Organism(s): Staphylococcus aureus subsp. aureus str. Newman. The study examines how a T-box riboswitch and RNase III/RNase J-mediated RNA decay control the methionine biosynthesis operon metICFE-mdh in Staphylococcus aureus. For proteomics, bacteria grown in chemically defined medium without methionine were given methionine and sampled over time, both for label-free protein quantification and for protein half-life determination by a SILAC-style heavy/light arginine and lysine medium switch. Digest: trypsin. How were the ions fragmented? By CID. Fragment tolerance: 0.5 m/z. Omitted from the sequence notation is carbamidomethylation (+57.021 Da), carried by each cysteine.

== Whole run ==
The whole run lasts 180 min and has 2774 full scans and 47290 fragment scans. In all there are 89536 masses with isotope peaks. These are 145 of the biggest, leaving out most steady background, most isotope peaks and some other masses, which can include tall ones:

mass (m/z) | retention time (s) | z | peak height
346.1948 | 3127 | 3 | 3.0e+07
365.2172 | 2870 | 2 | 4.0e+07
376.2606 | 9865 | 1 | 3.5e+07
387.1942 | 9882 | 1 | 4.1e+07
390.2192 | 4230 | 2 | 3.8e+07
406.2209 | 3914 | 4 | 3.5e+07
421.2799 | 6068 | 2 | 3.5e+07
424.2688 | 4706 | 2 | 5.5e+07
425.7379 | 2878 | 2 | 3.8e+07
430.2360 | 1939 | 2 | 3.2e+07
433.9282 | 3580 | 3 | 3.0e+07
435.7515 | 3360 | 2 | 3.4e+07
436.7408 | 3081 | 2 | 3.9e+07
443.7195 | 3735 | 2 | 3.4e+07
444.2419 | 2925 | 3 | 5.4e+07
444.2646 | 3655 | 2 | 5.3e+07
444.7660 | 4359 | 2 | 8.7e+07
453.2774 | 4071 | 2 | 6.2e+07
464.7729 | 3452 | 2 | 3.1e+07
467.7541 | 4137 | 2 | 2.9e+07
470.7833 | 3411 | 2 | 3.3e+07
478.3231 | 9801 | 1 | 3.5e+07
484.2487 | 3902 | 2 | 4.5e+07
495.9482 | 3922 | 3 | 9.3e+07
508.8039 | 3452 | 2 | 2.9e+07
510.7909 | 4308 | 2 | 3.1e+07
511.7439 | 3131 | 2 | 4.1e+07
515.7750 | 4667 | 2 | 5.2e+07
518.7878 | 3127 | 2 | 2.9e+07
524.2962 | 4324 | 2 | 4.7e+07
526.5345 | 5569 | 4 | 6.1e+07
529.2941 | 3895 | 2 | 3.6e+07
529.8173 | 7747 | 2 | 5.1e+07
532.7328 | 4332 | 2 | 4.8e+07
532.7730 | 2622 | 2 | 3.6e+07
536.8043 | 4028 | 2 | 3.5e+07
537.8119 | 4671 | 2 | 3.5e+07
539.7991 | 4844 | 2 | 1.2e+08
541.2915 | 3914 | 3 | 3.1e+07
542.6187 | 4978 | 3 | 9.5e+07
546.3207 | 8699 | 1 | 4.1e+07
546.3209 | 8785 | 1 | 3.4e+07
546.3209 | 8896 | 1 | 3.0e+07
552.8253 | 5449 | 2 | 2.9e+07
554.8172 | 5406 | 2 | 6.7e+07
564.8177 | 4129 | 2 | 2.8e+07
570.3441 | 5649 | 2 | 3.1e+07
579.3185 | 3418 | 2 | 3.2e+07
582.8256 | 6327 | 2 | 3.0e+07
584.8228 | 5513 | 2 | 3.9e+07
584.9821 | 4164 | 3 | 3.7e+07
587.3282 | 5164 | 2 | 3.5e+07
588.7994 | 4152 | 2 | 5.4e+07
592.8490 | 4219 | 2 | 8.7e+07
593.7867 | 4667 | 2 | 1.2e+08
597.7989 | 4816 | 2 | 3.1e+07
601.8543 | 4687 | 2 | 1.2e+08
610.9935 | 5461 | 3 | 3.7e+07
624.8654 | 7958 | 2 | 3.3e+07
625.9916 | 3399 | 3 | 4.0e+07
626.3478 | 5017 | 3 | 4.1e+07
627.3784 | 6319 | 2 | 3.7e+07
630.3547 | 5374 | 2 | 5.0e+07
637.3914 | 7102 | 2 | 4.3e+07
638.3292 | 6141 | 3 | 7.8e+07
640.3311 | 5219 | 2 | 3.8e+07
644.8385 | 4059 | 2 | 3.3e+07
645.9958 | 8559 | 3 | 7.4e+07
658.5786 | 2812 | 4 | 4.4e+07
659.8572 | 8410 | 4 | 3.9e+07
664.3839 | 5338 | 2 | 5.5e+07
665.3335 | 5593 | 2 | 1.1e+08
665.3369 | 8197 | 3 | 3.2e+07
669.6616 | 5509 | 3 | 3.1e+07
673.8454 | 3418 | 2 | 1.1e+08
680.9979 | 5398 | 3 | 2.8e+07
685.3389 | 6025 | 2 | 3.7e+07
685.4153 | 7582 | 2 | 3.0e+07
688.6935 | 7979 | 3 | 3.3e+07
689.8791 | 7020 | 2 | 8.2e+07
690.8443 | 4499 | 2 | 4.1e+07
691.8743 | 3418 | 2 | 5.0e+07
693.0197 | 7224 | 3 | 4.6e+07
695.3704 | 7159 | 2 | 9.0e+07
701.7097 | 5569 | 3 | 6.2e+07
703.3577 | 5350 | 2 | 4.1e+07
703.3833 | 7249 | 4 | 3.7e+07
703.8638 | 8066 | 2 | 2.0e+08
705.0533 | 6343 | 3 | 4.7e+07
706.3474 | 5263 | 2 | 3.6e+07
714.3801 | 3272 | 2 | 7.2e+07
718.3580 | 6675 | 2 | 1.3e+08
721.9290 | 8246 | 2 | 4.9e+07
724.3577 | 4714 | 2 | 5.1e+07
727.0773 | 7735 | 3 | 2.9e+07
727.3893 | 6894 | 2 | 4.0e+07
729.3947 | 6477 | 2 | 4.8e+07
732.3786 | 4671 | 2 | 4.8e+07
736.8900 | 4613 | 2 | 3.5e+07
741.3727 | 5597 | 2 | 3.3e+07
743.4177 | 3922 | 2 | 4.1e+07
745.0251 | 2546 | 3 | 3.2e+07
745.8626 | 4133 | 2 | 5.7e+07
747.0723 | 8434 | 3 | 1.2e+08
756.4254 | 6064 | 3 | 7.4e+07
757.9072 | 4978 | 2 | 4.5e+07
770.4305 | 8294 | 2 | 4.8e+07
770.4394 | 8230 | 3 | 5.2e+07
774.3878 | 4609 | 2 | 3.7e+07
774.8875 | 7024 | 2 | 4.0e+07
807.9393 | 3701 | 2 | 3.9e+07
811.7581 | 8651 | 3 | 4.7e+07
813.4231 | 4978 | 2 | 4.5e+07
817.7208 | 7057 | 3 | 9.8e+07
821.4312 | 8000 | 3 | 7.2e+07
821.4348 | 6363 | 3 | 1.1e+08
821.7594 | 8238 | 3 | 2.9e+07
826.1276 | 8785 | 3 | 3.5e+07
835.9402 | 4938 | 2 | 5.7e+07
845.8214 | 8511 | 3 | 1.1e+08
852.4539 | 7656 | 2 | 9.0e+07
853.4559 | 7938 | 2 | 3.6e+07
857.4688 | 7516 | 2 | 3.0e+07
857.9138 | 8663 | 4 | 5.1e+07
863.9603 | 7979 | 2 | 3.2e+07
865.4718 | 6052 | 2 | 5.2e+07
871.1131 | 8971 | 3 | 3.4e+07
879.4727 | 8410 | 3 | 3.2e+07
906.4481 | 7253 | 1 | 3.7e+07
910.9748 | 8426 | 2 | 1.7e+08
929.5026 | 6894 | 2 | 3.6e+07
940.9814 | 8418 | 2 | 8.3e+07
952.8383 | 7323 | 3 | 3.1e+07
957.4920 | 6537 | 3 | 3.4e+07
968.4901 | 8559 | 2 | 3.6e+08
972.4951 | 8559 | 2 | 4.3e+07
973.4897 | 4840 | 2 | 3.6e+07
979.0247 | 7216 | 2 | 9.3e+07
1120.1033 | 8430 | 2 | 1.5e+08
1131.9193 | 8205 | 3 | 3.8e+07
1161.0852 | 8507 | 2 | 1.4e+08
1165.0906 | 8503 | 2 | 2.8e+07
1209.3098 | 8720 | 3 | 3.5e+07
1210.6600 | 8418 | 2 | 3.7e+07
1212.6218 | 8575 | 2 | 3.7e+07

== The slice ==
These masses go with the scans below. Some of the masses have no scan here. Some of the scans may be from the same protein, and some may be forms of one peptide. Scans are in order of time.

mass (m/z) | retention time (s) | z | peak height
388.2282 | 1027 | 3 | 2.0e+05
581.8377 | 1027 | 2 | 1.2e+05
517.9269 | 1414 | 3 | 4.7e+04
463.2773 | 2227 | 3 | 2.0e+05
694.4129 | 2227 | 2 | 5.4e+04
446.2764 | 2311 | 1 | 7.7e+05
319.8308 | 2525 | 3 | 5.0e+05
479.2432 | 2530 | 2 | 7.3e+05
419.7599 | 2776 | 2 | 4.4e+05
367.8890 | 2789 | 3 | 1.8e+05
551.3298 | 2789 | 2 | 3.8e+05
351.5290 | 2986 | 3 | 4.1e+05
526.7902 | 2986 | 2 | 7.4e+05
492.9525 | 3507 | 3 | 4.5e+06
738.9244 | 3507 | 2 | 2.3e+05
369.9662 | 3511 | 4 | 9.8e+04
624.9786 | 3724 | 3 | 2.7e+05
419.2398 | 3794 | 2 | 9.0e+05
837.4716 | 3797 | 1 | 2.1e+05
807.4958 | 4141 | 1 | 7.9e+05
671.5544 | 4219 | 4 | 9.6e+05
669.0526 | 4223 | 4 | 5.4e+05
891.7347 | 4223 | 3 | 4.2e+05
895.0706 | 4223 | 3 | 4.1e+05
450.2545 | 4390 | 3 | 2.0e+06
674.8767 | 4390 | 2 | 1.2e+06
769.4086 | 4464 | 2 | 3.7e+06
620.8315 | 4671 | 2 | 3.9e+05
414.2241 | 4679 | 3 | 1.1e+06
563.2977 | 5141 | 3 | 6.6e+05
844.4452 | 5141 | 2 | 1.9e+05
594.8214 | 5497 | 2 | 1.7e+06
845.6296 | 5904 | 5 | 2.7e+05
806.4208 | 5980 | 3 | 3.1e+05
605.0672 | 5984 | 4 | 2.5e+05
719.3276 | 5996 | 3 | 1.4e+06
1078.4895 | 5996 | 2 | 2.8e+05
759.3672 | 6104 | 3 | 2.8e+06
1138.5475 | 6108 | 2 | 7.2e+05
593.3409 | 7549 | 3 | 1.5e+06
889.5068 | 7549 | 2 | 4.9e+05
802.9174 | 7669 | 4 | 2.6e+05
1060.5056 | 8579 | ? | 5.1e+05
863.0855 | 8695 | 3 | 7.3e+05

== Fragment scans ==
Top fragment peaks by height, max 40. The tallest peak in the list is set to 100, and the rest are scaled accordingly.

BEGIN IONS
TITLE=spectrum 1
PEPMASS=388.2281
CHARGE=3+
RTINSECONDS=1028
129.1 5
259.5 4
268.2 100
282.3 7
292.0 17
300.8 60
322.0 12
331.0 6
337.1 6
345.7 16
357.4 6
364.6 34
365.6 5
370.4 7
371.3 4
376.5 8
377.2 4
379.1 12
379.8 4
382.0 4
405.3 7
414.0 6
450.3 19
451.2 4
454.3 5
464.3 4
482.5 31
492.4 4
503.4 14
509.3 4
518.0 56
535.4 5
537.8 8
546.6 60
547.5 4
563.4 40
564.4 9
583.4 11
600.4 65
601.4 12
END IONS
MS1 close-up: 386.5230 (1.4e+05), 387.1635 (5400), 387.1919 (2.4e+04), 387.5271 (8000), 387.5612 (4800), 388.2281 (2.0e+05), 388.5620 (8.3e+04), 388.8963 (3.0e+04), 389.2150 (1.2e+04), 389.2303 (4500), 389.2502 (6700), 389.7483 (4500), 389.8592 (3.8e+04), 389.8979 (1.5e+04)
Assignments:
  600.4 y5
  300.8 y5^2
  546.6 y10^2
  518.0 y9^2
  563.4 b6
  364.6 y10^3
  482.5 y8^2
  450.3 b5
  345.7 y9^3
  503.4 y4
  601.4 y5 13C
  322.0 b7-H2O^2 or y8^3
  583.4 y5-NH3
  564.4 b6 13C
  282.3 b6^2
  331.0 b7^2
  357.4 y6^2
  414.0 y7^2
  337.1 b4
  451.2 b5 13C
Matches:
1) AGAHIIPNNKK	0.99

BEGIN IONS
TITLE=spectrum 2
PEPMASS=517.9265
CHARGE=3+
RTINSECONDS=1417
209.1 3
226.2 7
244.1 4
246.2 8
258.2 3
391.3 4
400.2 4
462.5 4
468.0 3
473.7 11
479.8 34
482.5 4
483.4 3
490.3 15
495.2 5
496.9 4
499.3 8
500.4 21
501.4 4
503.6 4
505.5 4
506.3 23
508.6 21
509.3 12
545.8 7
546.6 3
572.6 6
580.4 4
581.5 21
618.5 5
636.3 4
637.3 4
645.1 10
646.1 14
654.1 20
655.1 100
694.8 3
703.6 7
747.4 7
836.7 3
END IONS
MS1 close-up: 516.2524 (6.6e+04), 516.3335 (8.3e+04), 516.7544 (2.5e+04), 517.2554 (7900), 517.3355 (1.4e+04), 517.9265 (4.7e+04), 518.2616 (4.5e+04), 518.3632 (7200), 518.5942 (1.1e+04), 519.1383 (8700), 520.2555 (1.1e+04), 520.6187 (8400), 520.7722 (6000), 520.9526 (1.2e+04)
Assignments:
  655.1 y11^2
  479.8 y12^3
  581.5 y10^2
  654.1 b11^2
  646.1 y11-H2O^2 or y11-NH3^2
  645.1 b11-H2O^2
  246.2 y2
  545.8 y9^2
  226.2 b2-H2O
  703.6 b12^2
  747.4 y6
  618.5 y5
  495.2 y8^2
  244.1 b2
  391.3 b3
  468.0 b8^2
Matches:
1) DKFATNKENEEVK	0.99

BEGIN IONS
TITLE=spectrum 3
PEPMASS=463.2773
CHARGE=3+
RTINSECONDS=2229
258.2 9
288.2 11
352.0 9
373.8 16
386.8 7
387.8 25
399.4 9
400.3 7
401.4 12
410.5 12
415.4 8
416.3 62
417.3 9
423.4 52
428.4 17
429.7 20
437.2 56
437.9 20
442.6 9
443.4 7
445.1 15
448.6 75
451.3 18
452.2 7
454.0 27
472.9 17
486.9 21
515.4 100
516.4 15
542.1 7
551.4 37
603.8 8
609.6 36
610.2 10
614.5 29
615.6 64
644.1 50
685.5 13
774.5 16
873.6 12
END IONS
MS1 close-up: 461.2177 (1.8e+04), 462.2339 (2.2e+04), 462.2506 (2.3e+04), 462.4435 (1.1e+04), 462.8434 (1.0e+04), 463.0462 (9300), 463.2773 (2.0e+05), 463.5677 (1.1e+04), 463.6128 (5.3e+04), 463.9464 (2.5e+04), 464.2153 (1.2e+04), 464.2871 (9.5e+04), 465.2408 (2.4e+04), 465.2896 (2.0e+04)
Assignments:
  515.4 y4
  615.6 y10^2
  416.3 y3
  437.2 b8^2
  644.1 y11^2
  614.5 y5
  387.8 b7^2
  486.9 b9^2
  429.7 y11^3
  428.4 b8-H2O^2
  774.5 b7
  516.4 y4 13C
  685.5 y6
  873.6 b8
  288.2 y2
  417.3 y3 13C
  258.2 y4^2
Matches:
1) TGKRPYAVVQLR	0.99

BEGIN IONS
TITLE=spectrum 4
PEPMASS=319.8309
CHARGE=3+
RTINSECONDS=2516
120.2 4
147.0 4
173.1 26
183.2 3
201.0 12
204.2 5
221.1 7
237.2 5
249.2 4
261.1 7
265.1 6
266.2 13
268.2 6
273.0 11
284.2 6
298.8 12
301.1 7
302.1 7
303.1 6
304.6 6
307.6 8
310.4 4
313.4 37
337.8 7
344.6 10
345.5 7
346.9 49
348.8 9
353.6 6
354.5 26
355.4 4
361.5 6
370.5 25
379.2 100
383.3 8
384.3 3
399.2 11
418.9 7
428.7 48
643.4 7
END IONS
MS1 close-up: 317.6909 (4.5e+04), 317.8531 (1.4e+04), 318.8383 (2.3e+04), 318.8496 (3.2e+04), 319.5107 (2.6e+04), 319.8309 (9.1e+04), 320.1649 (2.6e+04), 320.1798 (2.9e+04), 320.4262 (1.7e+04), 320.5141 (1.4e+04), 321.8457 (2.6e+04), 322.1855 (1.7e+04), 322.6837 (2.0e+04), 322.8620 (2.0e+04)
Assignments:
  379.2 y6^2
  428.7 y7^2
  313.4 y5-H2O^2
  173.1 a2
  370.5 y6-H2O^2
  266.2 y2-H2O
  201.0 b2
  399.2 y3
  643.4 y5
  337.8 b6^2
  284.2 y2
  120.2 immonium F
  147.0 y1
Matches:
1) TVNPFDHK	0.99

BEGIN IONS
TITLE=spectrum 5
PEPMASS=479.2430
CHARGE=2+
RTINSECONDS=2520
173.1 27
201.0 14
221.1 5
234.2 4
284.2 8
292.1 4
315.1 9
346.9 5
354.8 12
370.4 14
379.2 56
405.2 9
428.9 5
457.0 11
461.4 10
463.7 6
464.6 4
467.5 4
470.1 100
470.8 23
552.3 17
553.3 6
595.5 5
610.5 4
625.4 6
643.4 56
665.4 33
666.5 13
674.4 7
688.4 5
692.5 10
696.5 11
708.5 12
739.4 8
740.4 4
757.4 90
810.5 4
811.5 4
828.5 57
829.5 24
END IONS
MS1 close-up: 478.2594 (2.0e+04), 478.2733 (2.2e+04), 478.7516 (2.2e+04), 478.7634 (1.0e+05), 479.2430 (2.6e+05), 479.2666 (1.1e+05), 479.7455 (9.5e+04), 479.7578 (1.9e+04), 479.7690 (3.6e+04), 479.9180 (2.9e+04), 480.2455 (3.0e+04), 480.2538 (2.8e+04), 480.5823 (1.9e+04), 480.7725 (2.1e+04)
Same neutral mass as scan 4, at another charge and at about the same time. The peaks in common include scan 4's b2, y2, y5, y6^2 and y7^2.
Assignments:
  470.1 precursor-H2O^2
  757.4 y6
  643.4 y5
  379.2 y6^2
  173.1 a2
  370.4 y6-H2O^2
  201.0 b2
  315.1 b3
  284.2 y2
  739.4 y6-H2O
  674.4 b6
  625.4 y5-H2O
  428.9 y7^2
Matches:
1) TVNPFDHK	0.99

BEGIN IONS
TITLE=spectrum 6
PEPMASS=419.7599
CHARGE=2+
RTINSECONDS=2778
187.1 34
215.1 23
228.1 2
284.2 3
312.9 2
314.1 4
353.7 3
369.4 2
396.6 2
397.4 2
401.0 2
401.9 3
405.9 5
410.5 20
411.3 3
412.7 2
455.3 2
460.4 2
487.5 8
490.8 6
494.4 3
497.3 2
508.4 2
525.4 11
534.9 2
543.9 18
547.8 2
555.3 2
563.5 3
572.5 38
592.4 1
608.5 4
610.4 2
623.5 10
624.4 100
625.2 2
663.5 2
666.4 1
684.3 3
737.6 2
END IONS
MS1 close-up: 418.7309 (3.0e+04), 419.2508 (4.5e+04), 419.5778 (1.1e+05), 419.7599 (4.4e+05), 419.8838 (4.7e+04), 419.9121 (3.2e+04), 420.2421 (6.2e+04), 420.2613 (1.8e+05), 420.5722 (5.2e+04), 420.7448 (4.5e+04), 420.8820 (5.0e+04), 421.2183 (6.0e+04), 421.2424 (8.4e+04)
Assignments:
  624.4 y5
  187.1 a2
  215.1 b2
  410.5 precursor-H2O^2
  525.4 y4
  314.1 b3
  684.3 b6
  284.2 y2
  312.9 y5^2
  555.3 b5
Matches:
1) TLVQIEK[Label:13C(6)15N(2)]	0.99

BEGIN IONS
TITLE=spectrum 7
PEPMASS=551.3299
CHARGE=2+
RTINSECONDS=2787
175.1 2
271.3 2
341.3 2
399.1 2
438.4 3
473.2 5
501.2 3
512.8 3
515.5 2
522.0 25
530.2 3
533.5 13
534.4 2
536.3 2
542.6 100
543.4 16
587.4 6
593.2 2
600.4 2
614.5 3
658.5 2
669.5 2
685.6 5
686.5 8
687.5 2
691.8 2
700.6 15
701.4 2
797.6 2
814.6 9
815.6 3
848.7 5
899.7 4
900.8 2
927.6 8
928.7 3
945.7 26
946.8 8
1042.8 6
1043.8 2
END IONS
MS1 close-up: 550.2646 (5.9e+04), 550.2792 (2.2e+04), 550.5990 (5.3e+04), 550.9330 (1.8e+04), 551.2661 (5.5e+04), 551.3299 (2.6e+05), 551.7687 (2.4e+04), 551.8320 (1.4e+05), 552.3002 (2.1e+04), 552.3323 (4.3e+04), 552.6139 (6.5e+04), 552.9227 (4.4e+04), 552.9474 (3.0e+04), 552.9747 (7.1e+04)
Compared with scan 3, the neutral mass is about 286.16 Da lighter. Recurring here: scan 3's y4, y5 and y6. Shifted by that mass: scan 3's b8 to 587.4 (b5 here).
Assignments:
  542.6 precursor-H2O^2
  945.7 y8
  814.6 b7
  946.8 y8 13C
  686.5 b6
  927.6 b8
  587.4 b5
  685.6 y6
  848.7 y7
  899.7 a8
  815.6 b7 13C
  614.5 y5
  515.5 y4
  175.1 y1
  271.3 y2-NH3
  669.5 b6-NH3
  687.5 b6 13C
Matches:
1) RPYAVVQLR	0.99

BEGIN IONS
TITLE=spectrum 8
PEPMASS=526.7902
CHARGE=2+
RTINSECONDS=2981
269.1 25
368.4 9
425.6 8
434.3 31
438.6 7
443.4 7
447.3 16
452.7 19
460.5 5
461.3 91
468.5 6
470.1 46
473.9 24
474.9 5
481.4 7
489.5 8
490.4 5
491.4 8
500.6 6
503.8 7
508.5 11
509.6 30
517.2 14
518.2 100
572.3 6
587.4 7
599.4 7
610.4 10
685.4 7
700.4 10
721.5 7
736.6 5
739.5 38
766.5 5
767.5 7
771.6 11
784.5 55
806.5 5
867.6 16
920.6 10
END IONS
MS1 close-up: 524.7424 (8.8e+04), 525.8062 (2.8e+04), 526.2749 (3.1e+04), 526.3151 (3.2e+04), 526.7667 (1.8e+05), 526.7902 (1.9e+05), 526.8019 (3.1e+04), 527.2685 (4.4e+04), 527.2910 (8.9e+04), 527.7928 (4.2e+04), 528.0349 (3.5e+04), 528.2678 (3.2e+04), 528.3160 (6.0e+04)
Assignments:
  518.2 precursor-H2O^2
  461.3 b8^2
  784.5 b7
  470.1 y8^2
  739.5 y6
  434.3 y7^2
  269.1 y2
  867.6 y7
  610.4 y5
  920.6 y8-H2O
  368.4 y3
  685.4 b6
  481.4 y4
  443.4 b4
  767.5 b7-NH3
  721.5 y6-H2O
  572.3 b5
  766.5 b7-H2O
Matches:
1) NAKEELVHI	0.99

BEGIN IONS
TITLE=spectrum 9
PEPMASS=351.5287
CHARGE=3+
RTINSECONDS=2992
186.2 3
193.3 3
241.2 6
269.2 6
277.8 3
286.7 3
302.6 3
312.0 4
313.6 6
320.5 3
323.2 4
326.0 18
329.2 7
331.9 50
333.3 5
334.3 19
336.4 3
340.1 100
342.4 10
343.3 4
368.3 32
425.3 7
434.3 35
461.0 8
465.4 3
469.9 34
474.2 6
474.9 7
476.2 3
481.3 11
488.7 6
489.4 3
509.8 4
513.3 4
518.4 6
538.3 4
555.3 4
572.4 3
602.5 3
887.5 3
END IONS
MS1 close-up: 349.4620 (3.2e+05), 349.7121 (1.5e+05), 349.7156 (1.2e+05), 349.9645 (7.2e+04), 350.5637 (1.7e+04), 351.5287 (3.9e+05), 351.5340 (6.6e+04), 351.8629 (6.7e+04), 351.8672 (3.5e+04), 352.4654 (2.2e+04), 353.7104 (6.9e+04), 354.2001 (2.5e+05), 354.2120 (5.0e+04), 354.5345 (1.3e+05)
The same neutral mass as scan 8, in a different charge state and at about the same time. Recurring here: that scan's b5, y2, y3, y4, y7^2 and y8^2.
Assignments:
  434.3 y7^2
  469.9 y8^2
  368.3 y3
  334.3 b6-H2O^2
  481.3 y4
  241.2 y4^2
  269.2 y2
  572.4 b5
  186.2 b2
  286.7 b5^2
Matches:
1) NAKEELVHI	0.99

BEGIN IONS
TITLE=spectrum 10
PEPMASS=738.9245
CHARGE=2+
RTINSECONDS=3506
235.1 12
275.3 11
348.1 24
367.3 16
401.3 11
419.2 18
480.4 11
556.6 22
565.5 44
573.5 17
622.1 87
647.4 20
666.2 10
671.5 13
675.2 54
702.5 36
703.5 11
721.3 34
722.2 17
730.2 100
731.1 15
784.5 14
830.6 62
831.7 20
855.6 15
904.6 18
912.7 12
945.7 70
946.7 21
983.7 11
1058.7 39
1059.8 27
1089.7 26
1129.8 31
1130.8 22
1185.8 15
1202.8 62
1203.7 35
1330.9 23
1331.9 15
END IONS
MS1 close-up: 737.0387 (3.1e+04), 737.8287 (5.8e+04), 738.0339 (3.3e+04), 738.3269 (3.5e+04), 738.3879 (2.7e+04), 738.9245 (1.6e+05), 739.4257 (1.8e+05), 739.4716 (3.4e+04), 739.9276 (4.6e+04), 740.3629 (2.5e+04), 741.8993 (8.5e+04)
Assignments:
  730.2 precursor-H2O^2
  622.1 y11^2
  945.7 y8
  1202.8 b11
  830.6 y7
  565.5 y10^2
  1058.7 y9
  702.5 y6
  1203.7 b11 13C
  1129.8 y10
  1059.8 y9 13C
  1089.7 b10
  1330.9 b12
  556.6 y10-H2O^2 or y5-NH3
  1130.8 y10 13C
  946.7 y8 13C
  831.7 y7 13C
  647.4 b6
  904.6 b8
  419.2 b4
  573.5 y5
  1185.8 b11-NH3
  1331.9 b12 13C
  235.1 b2
  275.3 y2
  703.5 y6 13C
  401.3 b4-H2O
  666.2 b12^2
Matches:
1) SFLALDKENAIKK	0.99

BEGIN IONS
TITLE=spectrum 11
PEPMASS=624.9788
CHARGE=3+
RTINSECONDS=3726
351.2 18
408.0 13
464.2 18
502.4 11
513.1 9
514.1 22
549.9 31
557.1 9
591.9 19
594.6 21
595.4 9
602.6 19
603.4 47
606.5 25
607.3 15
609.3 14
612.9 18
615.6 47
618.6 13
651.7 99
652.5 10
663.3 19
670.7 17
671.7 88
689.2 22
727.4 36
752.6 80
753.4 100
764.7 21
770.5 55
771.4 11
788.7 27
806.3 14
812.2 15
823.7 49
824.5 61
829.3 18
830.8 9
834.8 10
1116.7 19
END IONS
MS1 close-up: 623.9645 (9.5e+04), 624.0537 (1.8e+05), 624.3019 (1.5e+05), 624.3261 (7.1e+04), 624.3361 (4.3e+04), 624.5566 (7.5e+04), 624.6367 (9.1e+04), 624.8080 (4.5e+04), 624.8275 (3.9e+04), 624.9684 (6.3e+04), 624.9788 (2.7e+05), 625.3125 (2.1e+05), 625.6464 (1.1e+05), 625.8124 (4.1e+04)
Assignments:
  753.4 y13^2
  671.7 y12^2
  824.5 y15^2
  603.4 y5
  549.9 y15^3
  514.1 y9^2 or b5-NH3
  591.9 y11^2
  351.2 b4-NH3
  829.3 b8-H2O
  464.2 y8^2
  502.4 b10^2
Matches:
1) QPAAYCGVVGMK[Label:13C(6)15N(2)]PTYGR[Label:13C(6)15N(4)]	0.99

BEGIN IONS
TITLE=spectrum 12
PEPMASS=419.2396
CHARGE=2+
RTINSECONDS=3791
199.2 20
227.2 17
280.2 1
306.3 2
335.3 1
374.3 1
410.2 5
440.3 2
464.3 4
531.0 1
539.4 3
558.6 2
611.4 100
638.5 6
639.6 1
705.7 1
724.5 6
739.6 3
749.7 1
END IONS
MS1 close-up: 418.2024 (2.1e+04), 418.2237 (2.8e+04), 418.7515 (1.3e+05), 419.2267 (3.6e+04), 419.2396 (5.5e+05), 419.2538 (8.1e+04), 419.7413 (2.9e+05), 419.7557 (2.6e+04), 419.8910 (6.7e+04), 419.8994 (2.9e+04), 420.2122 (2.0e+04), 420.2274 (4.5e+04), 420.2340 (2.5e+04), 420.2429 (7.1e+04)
Assignments:
  611.4 y5
  199.2 a2
  227.2 b2
  724.5 y6
  410.2 precursor-H2O^2
  464.3 y4
  374.3 b3
  335.3 y3
Matches:
1) LLFESTK	0.99

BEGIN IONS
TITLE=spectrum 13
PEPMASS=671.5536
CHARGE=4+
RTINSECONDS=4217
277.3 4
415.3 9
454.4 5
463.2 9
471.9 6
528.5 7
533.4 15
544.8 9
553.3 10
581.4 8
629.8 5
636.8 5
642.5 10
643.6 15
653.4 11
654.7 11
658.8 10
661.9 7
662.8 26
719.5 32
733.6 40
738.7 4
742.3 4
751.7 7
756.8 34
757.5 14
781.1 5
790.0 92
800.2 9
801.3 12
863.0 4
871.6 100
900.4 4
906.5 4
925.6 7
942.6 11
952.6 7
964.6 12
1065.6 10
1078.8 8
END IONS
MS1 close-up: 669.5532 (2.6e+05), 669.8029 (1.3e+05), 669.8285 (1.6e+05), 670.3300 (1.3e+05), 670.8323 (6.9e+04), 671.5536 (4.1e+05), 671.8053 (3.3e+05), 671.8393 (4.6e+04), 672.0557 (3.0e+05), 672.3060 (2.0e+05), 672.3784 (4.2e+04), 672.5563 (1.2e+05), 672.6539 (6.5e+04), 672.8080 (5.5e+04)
Assignments:
  871.6 b15^2
  790.0 b14^2
  733.6 b13^2
  756.8 y6 or b19^3
  719.5 b18^3
  643.6 b16^3
  533.4 b9^2
  964.6 b16^2
  942.6 y7
  642.5 y5
  1065.6 b9
  415.3 y3
  800.2 b20^3
  1078.8 b18^2
  528.5 y4
  925.6 y7-NH3
  471.9 y7^2
  781.1 b14-H2O^2
  738.7 y6-H2O
Matches:
1) NHCAYPNHAPTSDIYWNNIETR[Label:13C(6)15N(4)]	0.99

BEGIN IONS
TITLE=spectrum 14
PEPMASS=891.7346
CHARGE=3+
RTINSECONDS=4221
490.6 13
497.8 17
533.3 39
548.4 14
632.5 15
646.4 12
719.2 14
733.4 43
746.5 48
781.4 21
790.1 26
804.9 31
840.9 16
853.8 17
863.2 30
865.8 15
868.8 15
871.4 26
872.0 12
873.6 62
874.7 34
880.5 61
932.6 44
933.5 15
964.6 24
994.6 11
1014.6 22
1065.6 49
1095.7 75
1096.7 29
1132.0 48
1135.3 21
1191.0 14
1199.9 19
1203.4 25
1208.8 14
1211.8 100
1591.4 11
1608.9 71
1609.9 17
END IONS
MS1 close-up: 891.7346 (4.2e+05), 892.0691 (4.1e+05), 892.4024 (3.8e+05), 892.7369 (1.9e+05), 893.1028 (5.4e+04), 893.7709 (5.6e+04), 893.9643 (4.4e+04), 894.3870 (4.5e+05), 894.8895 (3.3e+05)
Relative to scan 13, the neutral mass is about 10.00 Da lighter. Recurring here: scan 13's b9, b9^2, b13^2, b14^2, b15^2 and b16^2. Moved by the same mass: scan 13's y5 to 632.5, y7 to 932.6.
Assignments:
  1211.8 y20^2
  1095.7 y8
  1608.9 y13
  1065.6 b9
  746.5 y6
  932.6 y7
  733.4 b13^2
  533.3 b9^2
  804.9 y13^2
  1096.7 y8 13C
  871.4 b15^2
  790.1 b14^2
  964.6 b16^2
  1014.6 y17^2
  1135.3 b19^2
  1199.9 b20^2
  1609.9 y13 13C
  497.8 b8^2
  840.9 y14^2
  632.5 y5
  933.5 y7 13C
  548.4 y8^2
  1208.8 y9
  646.4 b5
  994.6 b8
Matches:
1) NHCAYPNHAPTSDIYWNNIETR	0.99

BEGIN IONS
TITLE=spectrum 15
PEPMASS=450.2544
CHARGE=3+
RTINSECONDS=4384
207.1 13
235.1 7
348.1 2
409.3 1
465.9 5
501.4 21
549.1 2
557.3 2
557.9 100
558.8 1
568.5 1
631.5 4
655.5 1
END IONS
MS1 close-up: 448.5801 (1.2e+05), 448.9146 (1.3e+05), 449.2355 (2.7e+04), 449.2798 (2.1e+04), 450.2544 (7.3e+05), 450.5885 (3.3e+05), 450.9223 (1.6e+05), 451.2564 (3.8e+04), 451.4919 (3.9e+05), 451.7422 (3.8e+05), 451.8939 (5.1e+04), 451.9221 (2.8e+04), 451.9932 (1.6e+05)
Compared with scan 10, this peptide measures about 128.09 Da lighter. Shared peaks include scan 10's b2. Moved by the same mass, divided by the ion's charge: that scan's y10^2 to 501.4 (y9^2 here), y11^2 to 557.9 (y10^2 here).
Assignments:
  557.9 y10^2
  501.4 y9^2
  207.1 a2
  235.1 b2
  465.9 y8^2
  631.5 y11^2
  348.1 b3
Matches:
1) SFLALDKENAIK	0.90

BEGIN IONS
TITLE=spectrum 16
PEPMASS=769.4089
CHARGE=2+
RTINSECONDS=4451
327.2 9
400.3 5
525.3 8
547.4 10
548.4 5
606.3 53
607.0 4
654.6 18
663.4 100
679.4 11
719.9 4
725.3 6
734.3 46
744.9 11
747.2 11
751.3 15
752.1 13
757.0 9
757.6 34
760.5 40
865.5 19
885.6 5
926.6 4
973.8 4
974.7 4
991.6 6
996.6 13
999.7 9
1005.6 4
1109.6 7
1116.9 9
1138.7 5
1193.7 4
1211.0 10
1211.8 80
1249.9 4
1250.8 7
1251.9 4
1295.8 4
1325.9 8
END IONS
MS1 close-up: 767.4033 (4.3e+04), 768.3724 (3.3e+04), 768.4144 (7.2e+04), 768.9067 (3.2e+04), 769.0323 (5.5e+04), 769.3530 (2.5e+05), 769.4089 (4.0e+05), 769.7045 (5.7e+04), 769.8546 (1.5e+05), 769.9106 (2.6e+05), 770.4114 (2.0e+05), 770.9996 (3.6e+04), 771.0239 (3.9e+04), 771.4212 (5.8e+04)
Assignments:
  663.4 y12^2
  1211.8 y11
  606.3 y11^2
  760.5 precursor-H2O^2
  757.6 y7
  654.6 y12-H2O^2
  547.4 y5
  999.7 y9
  327.2 b3
  1325.9 y12
  991.6 b9
  400.3 y4
  885.6 y8
  1138.7 b10
  548.4 y5 13C
  974.7 b9-NH3
  1193.7 y11-H2O
  719.9 y13^2
  973.8 b9-H2O
Matches:
1) VLNPDNQPIFGTSK[Label:13C(6)15N(2)]	0.99

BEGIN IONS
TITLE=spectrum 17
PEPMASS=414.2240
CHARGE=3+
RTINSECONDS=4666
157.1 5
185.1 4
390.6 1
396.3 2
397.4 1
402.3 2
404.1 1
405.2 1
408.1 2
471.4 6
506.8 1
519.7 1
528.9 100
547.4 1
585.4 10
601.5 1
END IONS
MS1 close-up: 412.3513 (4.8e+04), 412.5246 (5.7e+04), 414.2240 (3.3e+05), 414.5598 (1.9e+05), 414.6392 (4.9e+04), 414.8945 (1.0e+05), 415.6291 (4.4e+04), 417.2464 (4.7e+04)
Assignments:
  528.9 y8^2
  585.4 y9^2
  471.4 y7^2
  157.1 a2
  185.1 b2
Matches:
1) ALDYLENFKK	0.90

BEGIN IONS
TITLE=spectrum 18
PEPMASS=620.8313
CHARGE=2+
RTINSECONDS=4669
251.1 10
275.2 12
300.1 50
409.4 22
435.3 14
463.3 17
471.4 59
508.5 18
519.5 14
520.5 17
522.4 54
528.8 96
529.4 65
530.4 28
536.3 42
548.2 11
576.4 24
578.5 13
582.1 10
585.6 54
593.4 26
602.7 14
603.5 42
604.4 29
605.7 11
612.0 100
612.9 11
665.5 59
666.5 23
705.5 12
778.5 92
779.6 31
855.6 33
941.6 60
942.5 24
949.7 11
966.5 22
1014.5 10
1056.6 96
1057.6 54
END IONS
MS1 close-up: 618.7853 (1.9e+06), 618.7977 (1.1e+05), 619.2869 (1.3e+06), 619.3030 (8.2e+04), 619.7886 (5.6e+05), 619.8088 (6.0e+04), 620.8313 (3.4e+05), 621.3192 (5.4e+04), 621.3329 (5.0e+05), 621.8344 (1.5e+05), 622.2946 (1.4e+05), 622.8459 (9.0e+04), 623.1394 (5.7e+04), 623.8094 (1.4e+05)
Same neutral mass as scan 17, at another charge and at about the same time. The peaks in common include that scan's y7^2, y8^2 and y9^2.
Assignments:
  612.0 precursor-H2O^2
  528.8 y8^2
  1056.6 y8
  778.5 y6
  941.6 y7
  471.4 y7^2
  665.5 y5
  585.6 y9^2
  1057.6 y8 13C
  300.1 b3
  536.3 y4
  779.6 y6 13C
  576.4 b5
  942.5 y7 13C
  666.5 y5 13C
  966.5 b8
  463.3 b4
  435.3 a4
  275.2 y2
  705.5 b6
Matches:
1) ALDYLENFKK	0.99

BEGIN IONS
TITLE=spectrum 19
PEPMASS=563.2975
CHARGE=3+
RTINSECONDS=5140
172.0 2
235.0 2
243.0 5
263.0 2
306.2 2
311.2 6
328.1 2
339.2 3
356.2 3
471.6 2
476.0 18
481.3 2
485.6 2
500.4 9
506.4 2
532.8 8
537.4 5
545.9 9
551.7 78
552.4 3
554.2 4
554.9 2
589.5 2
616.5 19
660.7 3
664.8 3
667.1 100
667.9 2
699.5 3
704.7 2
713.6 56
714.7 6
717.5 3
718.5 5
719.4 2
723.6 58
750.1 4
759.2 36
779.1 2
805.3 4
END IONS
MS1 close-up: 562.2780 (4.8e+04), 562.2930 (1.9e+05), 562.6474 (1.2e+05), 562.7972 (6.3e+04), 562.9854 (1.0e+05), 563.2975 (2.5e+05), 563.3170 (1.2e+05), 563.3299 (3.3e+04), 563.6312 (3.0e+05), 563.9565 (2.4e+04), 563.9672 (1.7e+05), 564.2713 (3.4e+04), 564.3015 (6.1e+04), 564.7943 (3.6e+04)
Assignments:
  667.1 y12^2
  723.6 y13^2
  759.2 y14^2
  616.5 y11^2
  500.4 y14-H2O^3
  243.0 b3
  805.3 y6
  356.2 b4
  339.2 b4-NH3
  172.0 b2
  481.3 y8^2
Matches:
1) GNALTNGVGVLKEEMR	0.90

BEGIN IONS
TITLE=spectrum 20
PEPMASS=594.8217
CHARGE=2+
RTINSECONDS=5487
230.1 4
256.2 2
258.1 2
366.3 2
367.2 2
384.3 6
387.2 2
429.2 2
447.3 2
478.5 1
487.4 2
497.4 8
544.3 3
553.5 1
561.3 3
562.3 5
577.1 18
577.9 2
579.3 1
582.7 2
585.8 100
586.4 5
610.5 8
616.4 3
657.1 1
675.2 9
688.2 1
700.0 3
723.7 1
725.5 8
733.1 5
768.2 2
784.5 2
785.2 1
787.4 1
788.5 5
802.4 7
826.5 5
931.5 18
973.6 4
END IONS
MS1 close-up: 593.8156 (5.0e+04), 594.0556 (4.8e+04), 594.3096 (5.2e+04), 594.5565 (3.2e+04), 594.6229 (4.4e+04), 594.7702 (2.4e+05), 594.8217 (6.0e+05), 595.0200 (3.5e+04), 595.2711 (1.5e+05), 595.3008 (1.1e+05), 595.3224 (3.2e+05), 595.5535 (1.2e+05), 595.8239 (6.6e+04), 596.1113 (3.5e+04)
Assignments:
  585.8 precursor-H2O^2
  675.2 b6-NH3
  497.4 y4
  725.5 y6
  610.5 y5
  384.3 y3
  826.5 y7
  562.3 b5-NH3
  788.5 b7-NH3
  973.6 y8
  561.3 b5-H2O
  447.3 b4-NH3
  367.2 y3-NH3
  256.2 y2
  787.4 b7-H2O
  579.3 b5
Matches:
1) QSFTDLIQTK[Label:13C(6)15N(2)]	0.99

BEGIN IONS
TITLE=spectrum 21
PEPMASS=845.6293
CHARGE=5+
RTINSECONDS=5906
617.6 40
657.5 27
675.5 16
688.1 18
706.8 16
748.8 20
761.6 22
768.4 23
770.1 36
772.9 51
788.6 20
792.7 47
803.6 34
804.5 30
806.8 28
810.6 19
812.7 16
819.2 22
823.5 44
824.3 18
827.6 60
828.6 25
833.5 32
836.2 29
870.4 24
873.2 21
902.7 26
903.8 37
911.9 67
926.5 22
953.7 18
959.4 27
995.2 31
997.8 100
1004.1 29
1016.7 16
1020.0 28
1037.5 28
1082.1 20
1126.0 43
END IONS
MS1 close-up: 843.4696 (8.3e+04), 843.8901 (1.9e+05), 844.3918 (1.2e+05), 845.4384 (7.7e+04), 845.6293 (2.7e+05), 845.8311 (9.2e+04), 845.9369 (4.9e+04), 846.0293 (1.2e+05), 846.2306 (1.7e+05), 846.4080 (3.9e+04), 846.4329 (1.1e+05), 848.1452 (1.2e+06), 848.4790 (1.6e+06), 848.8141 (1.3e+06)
Assignments:
  997.8 b26^3
  823.5 b7
  617.6 y12^2
  1037.5 y10
  959.4 b25^3
  1082.1 b29^3 or y20-H2O^2
  824.3 b7 13C
Matches:
1) EVIDRLPVEDDHKKPLASSTWQACVDPVGGEGINYVTK selected as M+1	0.60

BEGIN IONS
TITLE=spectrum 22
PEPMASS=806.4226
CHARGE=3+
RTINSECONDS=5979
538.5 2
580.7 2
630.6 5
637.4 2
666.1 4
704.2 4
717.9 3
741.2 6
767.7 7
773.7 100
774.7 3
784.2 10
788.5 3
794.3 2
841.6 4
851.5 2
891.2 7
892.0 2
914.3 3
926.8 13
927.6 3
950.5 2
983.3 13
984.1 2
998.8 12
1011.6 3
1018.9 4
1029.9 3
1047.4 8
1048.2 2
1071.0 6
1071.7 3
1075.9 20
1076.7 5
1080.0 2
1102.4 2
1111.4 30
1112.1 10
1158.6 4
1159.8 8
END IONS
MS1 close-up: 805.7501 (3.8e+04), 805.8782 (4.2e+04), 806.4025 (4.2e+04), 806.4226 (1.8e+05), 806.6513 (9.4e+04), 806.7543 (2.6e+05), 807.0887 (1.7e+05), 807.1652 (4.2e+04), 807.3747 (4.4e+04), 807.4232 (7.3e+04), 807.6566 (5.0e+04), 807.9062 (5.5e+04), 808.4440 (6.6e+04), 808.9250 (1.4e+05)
Assignments:
  773.7 y22^3
  1111.4 y21^2
  1075.9 y20^2
  926.8 y16^2
  983.3 y17^2
  784.2 y13^2
  1047.4 y19^2
  1159.8 y22^2
  891.2 y15^2
  630.6 b13^2
  1158.6 y10
  841.6 y14^2
  1011.6 y9
  851.5 b10
Matches:
1) VPAGGALAVDRHDFSGYITETLK	0.99

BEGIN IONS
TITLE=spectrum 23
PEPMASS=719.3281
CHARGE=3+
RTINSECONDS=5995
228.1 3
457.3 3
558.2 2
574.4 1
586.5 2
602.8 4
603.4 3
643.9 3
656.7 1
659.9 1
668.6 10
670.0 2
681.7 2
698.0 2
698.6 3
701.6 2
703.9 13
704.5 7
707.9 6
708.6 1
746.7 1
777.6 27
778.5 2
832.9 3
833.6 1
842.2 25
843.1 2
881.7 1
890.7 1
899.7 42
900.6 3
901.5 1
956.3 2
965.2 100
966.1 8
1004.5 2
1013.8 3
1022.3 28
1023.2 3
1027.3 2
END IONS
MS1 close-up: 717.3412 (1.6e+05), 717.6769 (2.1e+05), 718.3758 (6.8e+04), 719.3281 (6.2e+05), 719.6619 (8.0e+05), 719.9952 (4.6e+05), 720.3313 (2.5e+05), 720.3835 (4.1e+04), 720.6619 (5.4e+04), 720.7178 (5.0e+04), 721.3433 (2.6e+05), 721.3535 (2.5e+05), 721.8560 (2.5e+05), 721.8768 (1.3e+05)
Assignments:
  965.2 y17^2
  899.7 y16^2
  1022.3 y18^2
  777.6 y14^2 or b15-H2O^2
  842.2 y15^2
  703.9 y13^2
  668.6 y12^2
  602.8 y11^2
  832.9 y15-H2O^2
  228.1 b2
  457.3 b4-NH3
  643.9 y17^3
Matches:
1) LNMDEFAMGGSTETSYFKK	0.99

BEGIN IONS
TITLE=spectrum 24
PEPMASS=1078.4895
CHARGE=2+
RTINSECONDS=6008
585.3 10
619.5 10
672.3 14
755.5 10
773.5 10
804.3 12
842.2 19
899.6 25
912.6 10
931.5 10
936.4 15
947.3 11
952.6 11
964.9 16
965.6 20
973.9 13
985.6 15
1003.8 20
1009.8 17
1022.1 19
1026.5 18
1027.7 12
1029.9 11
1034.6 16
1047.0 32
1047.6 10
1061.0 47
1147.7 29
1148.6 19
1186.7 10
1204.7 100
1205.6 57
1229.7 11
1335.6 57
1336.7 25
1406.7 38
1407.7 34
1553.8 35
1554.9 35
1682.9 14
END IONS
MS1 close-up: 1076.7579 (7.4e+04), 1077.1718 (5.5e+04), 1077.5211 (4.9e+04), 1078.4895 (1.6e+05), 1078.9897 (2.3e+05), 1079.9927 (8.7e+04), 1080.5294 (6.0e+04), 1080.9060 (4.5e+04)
The same neutral mass as scan 23, at another charge and at about the same time. The peaks in common include scan 23's y15^2, y16^2, y17^2 and y18^2.
Assignments:
  1204.7 y11
  1335.6 y12
  1205.6 y11 13C
  1406.7 y13
  1553.8 y14
  1554.9 y14 13C
  1407.7 y13 13C
  1147.7 y10
  899.6 y16^2
  1336.7 y12 13C
  1003.8 y8
  842.2 y15^2
  1022.1 y18^2
  1148.6 y10 13C
  964.9 y17^2
  985.6 y8-H2O
  672.3 y5
  1682.9 y15
  804.3 b7-NH3
  952.6 b8
  773.5 y6
  1186.7 y11-H2O
  585.3 b5-H2O or y4
  755.5 y6-H2O
Matches:
1) LNMDEFAMGGSTETSYFKK	0.99

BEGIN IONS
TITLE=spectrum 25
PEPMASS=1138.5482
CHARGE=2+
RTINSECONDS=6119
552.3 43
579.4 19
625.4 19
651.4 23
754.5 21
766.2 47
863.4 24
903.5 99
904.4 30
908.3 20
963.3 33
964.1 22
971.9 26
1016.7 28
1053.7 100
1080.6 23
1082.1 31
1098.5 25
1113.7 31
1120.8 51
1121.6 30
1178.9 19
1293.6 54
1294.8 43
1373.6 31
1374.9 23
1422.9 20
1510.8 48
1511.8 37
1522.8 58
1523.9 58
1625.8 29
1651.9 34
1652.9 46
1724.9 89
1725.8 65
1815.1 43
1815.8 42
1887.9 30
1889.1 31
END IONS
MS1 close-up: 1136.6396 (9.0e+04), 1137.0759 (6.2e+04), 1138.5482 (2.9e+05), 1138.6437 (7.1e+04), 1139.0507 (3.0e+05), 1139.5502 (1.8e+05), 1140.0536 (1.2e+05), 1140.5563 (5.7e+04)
Assignments:
  1053.7 y16^2
  903.5 y7
  1724.9 b14
  1725.8 b14 13C
  1523.9 y12 13C
  1522.8 y12
  1293.6 y10
  1510.8 b12
  1815.1 y14
  1294.8 y10 13C
  552.3 y4
  1511.8 b12 13C
  1651.9 y13
  1373.6 b11
  1889.1 b15 13C
  1887.9 b15
  904.4 y7 13C
  1625.8 b13
  1016.7 y8
  971.9 y15^2
  651.4 y5
  754.5 b6
  908.3 y14^2
  625.4 b5
Matches:
1) VAYQYETQYNLHDVYEKL	0.99

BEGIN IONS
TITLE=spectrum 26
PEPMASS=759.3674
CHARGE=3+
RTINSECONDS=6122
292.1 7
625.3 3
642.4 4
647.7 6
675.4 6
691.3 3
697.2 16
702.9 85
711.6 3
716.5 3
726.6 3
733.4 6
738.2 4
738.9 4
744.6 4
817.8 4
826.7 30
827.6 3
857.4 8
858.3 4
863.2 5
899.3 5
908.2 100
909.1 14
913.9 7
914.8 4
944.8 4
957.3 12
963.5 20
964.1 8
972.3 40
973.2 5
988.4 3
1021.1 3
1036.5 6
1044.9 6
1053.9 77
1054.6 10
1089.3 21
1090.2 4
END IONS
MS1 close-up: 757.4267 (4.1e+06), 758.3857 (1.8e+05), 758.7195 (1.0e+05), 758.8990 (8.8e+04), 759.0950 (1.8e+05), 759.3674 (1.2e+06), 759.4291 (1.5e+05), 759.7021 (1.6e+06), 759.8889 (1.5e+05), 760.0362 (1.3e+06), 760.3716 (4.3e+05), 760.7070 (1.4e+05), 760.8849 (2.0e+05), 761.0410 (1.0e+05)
The same neutral mass as scan 25, at another charge and at about the same time. Shared peaks include scan 25's b5, y14^2, y15^2 and y16^2.
Assignments:
  908.2 y14^2
  702.9 y16^3
  1053.9 y16^2
  972.3 y15^2
  826.7 y13^2
  1089.3 y17^2
  863.2 b14^2
  625.3 b5
  711.6 y11^2
Matches:
1) VAYQYETQYNLHDVYEKL	0.99

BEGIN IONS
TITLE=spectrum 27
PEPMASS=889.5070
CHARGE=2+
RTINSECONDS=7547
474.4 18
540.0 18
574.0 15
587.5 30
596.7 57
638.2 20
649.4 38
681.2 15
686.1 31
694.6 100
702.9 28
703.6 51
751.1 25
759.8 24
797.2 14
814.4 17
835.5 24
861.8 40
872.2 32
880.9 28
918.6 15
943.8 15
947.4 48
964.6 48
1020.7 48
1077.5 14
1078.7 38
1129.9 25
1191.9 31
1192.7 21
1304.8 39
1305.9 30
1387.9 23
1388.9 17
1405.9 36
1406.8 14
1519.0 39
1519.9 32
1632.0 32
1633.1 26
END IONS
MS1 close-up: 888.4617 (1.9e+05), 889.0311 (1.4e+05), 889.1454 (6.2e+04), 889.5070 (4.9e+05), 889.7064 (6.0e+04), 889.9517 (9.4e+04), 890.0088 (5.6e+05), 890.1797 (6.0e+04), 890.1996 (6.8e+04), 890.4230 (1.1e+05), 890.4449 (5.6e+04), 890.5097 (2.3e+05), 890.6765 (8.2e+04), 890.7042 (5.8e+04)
Assignments:
  703.6 b12^2
  964.6 b8
  1304.8 b11
  1519.0 b13
  649.4 b5
  1078.7 b9
  1405.9 b12
  1632.0 b14
  1519.9 b13 13C
  587.5 y5
  1305.9 b11 13C
  880.9 precursor-H2O^2
  1633.1 b14 13C
  1129.9 y10
  835.5 b7
  1387.9 b12-H2O
  474.4 y4
  540.0 b9^2
  943.8 y8
  1406.8 b12 13C
Matches:
1) SIRYESVENLLTLIK	0.99

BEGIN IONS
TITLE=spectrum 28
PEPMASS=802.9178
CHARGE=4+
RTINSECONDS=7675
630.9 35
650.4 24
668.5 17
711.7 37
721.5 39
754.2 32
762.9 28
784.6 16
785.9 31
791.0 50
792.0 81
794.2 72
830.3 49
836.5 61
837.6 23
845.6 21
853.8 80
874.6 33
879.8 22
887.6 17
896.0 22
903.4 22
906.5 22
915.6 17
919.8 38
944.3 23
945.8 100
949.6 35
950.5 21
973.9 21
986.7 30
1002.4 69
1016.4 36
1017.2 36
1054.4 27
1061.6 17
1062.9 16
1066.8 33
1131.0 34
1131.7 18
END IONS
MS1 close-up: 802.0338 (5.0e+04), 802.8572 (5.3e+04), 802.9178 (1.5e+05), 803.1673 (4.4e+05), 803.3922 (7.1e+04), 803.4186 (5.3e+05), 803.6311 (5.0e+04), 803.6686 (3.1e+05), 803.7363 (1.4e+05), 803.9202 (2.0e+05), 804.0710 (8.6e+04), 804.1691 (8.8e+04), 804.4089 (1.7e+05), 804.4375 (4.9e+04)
Assignments:
  945.8 b18^2
  1002.4 b19^2
  836.5 y8
  830.3 b23^3
  721.5 y7
  711.7 b20^3
  949.6 y9
  630.9 b18^3
  1131.0 b21^2
  1066.8 b20^2
  650.4 y6
  837.6 y8 13C
  896.0 b17^2
  973.9 b27^3
  950.5 y9 13C
  845.6 b8-H2O
  668.5 b19^3
Matches:
1) GIFLTHGHEHAIGAVSYVLEQLDAPVYGSK	0.90

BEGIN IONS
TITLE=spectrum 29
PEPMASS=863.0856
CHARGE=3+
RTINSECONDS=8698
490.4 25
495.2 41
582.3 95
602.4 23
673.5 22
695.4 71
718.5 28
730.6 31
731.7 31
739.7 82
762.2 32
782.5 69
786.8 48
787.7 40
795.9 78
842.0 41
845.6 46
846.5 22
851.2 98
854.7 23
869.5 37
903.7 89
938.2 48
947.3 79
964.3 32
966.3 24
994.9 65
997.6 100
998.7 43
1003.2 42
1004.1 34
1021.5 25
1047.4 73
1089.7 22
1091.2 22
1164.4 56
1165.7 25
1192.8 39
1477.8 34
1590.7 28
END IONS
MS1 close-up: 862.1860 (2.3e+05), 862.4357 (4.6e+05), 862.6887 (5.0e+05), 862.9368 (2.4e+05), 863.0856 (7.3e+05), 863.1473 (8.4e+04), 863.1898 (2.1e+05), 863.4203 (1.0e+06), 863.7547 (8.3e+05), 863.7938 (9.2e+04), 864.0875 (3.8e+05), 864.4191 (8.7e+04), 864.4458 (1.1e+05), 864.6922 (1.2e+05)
Assignments:
  997.6 y10
  582.3 y6
  903.7 b16^2
  739.7 b13^2
  947.3 b17^2
  795.9 b14^2
  1047.4 b19^2
  695.4 y7
  782.5 y8
  1164.4 b21^2
  938.2 b17-H2O^2
  998.7 y10 13C
  495.2 y5
  1192.8 b22^2
  869.5 y9
  1477.8 b13
  730.6 b13-H2O^2
  1590.7 b14
  718.5 b7
  1165.7 y21^2
  490.4 y10-H2O^2
  1089.7 b10-NH3
  1091.2 y20-H2O^2
Matches:
1) GSLMDTLKEMQQDLQSSISYAGGK	0.99

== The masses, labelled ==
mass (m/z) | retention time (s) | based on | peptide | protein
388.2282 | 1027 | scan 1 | AGAHIIPNNKK | rnj2
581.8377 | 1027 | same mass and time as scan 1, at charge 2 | AGAHIIPNNKK | rnj2
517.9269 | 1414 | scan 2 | DKFATNKENEEVK | ftsY
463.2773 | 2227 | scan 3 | TGKRPYAVVQLR | trmFO
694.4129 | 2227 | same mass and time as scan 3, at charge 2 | TGKRPYAVVQLR | trmFO
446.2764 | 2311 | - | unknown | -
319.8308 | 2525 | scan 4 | TVNPFDHK | gatA
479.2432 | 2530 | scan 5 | TVNPFDHK | gatA
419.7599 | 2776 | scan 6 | TLVQIEK[Label:13C(6)15N(2)] | Uncharacterized protein (A0A0H3KDJ8)
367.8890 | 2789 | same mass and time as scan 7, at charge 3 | RPYAVVQLR | trmFO
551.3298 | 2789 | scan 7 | RPYAVVQLR | trmFO
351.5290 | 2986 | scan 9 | NAKEELVHI | Uncharacterized protein (A0A0H3KDJ8)
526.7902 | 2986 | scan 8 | NAKEELVHI | Uncharacterized protein (A0A0H3KDJ8)
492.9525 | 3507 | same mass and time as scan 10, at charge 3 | SFLALDKENAIKK | gatA
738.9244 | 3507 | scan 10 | SFLALDKENAIKK | gatA
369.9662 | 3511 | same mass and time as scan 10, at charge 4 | SFLALDKENAIKK | gatA
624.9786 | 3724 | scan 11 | QPAAYCGVVGMK[Label:13C(6)15N(2)]PTYGR[Label:13C(6)15N(4)] | gatA
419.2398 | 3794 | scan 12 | LLFESTK | rnj2
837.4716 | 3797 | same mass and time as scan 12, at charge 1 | LLFESTK | rnj2
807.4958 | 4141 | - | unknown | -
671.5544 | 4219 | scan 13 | NHCAYPNHAPTSDIYWNNIETR[Label:13C(6)15N(4)] | Uncharacterized protein (A0A0H3KDJ8)
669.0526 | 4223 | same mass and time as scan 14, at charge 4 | NHCAYPNHAPTSDIYWNNIETR | Uncharacterized protein (A0A0H3KDJ8)
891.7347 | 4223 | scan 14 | NHCAYPNHAPTSDIYWNNIETR | Uncharacterized protein (A0A0H3KDJ8)
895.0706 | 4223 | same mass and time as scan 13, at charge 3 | NHCAYPNHAPTSDIYWNNIETR[Label:13C(6)15N(4)] | Uncharacterized protein (A0A0H3KDJ8)
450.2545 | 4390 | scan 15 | SFLALDKENAIK | gatA
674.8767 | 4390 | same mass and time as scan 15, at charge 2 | SFLALDKENAIK | gatA
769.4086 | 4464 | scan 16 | VLNPDNQPIFGTSK[Label:13C(6)15N(2)] | Uncharacterized protein (A0A0H3KDJ8)
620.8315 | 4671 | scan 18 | ALDYLENFKK | trmFO
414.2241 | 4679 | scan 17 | ALDYLENFKK | trmFO
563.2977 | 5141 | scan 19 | GNALTNGVGVLKEEMR | trmFO
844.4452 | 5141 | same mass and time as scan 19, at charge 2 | GNALTNGVGVLKEEMR | trmFO
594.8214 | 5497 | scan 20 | QSFTDLIQTK[Label:13C(6)15N(2)] | Uncharacterized protein (A0A0H3KDJ8)
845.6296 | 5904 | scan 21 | EVIDRLPVEDDHKKPLASSTWQACVDPVGGEGINYVTK selected as M+1 (uncertain) | Zinc-containing alcohol dehydrogenase superfamily protein (A0A0H3KA68), if the peptide is right
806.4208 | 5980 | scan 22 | VPAGGALAVDRHDFSGYITETLK | trmFO
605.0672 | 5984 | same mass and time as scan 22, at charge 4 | VPAGGALAVDRHDFSGYITETLK | trmFO
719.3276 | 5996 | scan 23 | LNMDEFAMGGSTETSYFKK | gatA
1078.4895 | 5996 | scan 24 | LNMDEFAMGGSTETSYFKK | gatA
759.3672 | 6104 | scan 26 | VAYQYETQYNLHDVYEKL | gatA
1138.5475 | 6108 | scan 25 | VAYQYETQYNLHDVYEKL | gatA
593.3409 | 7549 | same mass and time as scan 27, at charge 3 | SIRYESVENLLTLIK | gatA
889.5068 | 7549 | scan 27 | SIRYESVENLLTLIK | gatA
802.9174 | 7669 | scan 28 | GIFLTHGHEHAIGAVSYVLEQLDAPVYGSK | rnj2
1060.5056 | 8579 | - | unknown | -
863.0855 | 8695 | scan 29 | GSLMDTLKEMQQDLQSSISYAGGK | guaC

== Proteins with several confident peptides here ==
- Scans 1, 12 and 28: 3 peptides of Ribonuclease J 2 (rnj2, Q99UJ7). These scans cover residues 71-100, 354-364 and 539-545 of its 557 residues.
- Scans 3, 7, 17, 18, 19 and 22: 5 peptides of Methylenetetrahydrofolate--tRNA-(uracil-5-)-methyltransferase TrmFO (trmFO, A6QGF1). These scans cover residues 58-73, 88-110, 254-265 and 424-433 of its 435 residues.
- Scans 4, 5, 10, 11, 15, 23, 24, 25, 26 and 27: 7 peptides of Glutamyl-tRNA(Gln) amidotransferase subunit A (gatA, A6QIC8). These scans cover residues 2-16, 42-54, 122-148, 181-197 and 468-485 of its 485 residues.
- Scans 6, 8, 9, 13, 14, 16 and 20: 5 peptides of Uncharacterized protein (NWMN_1739, A0A0H3KDJ8). These scans cover residues 4-13, 38-44, 85-106, 122-135 and 146-154 of its 154 residues.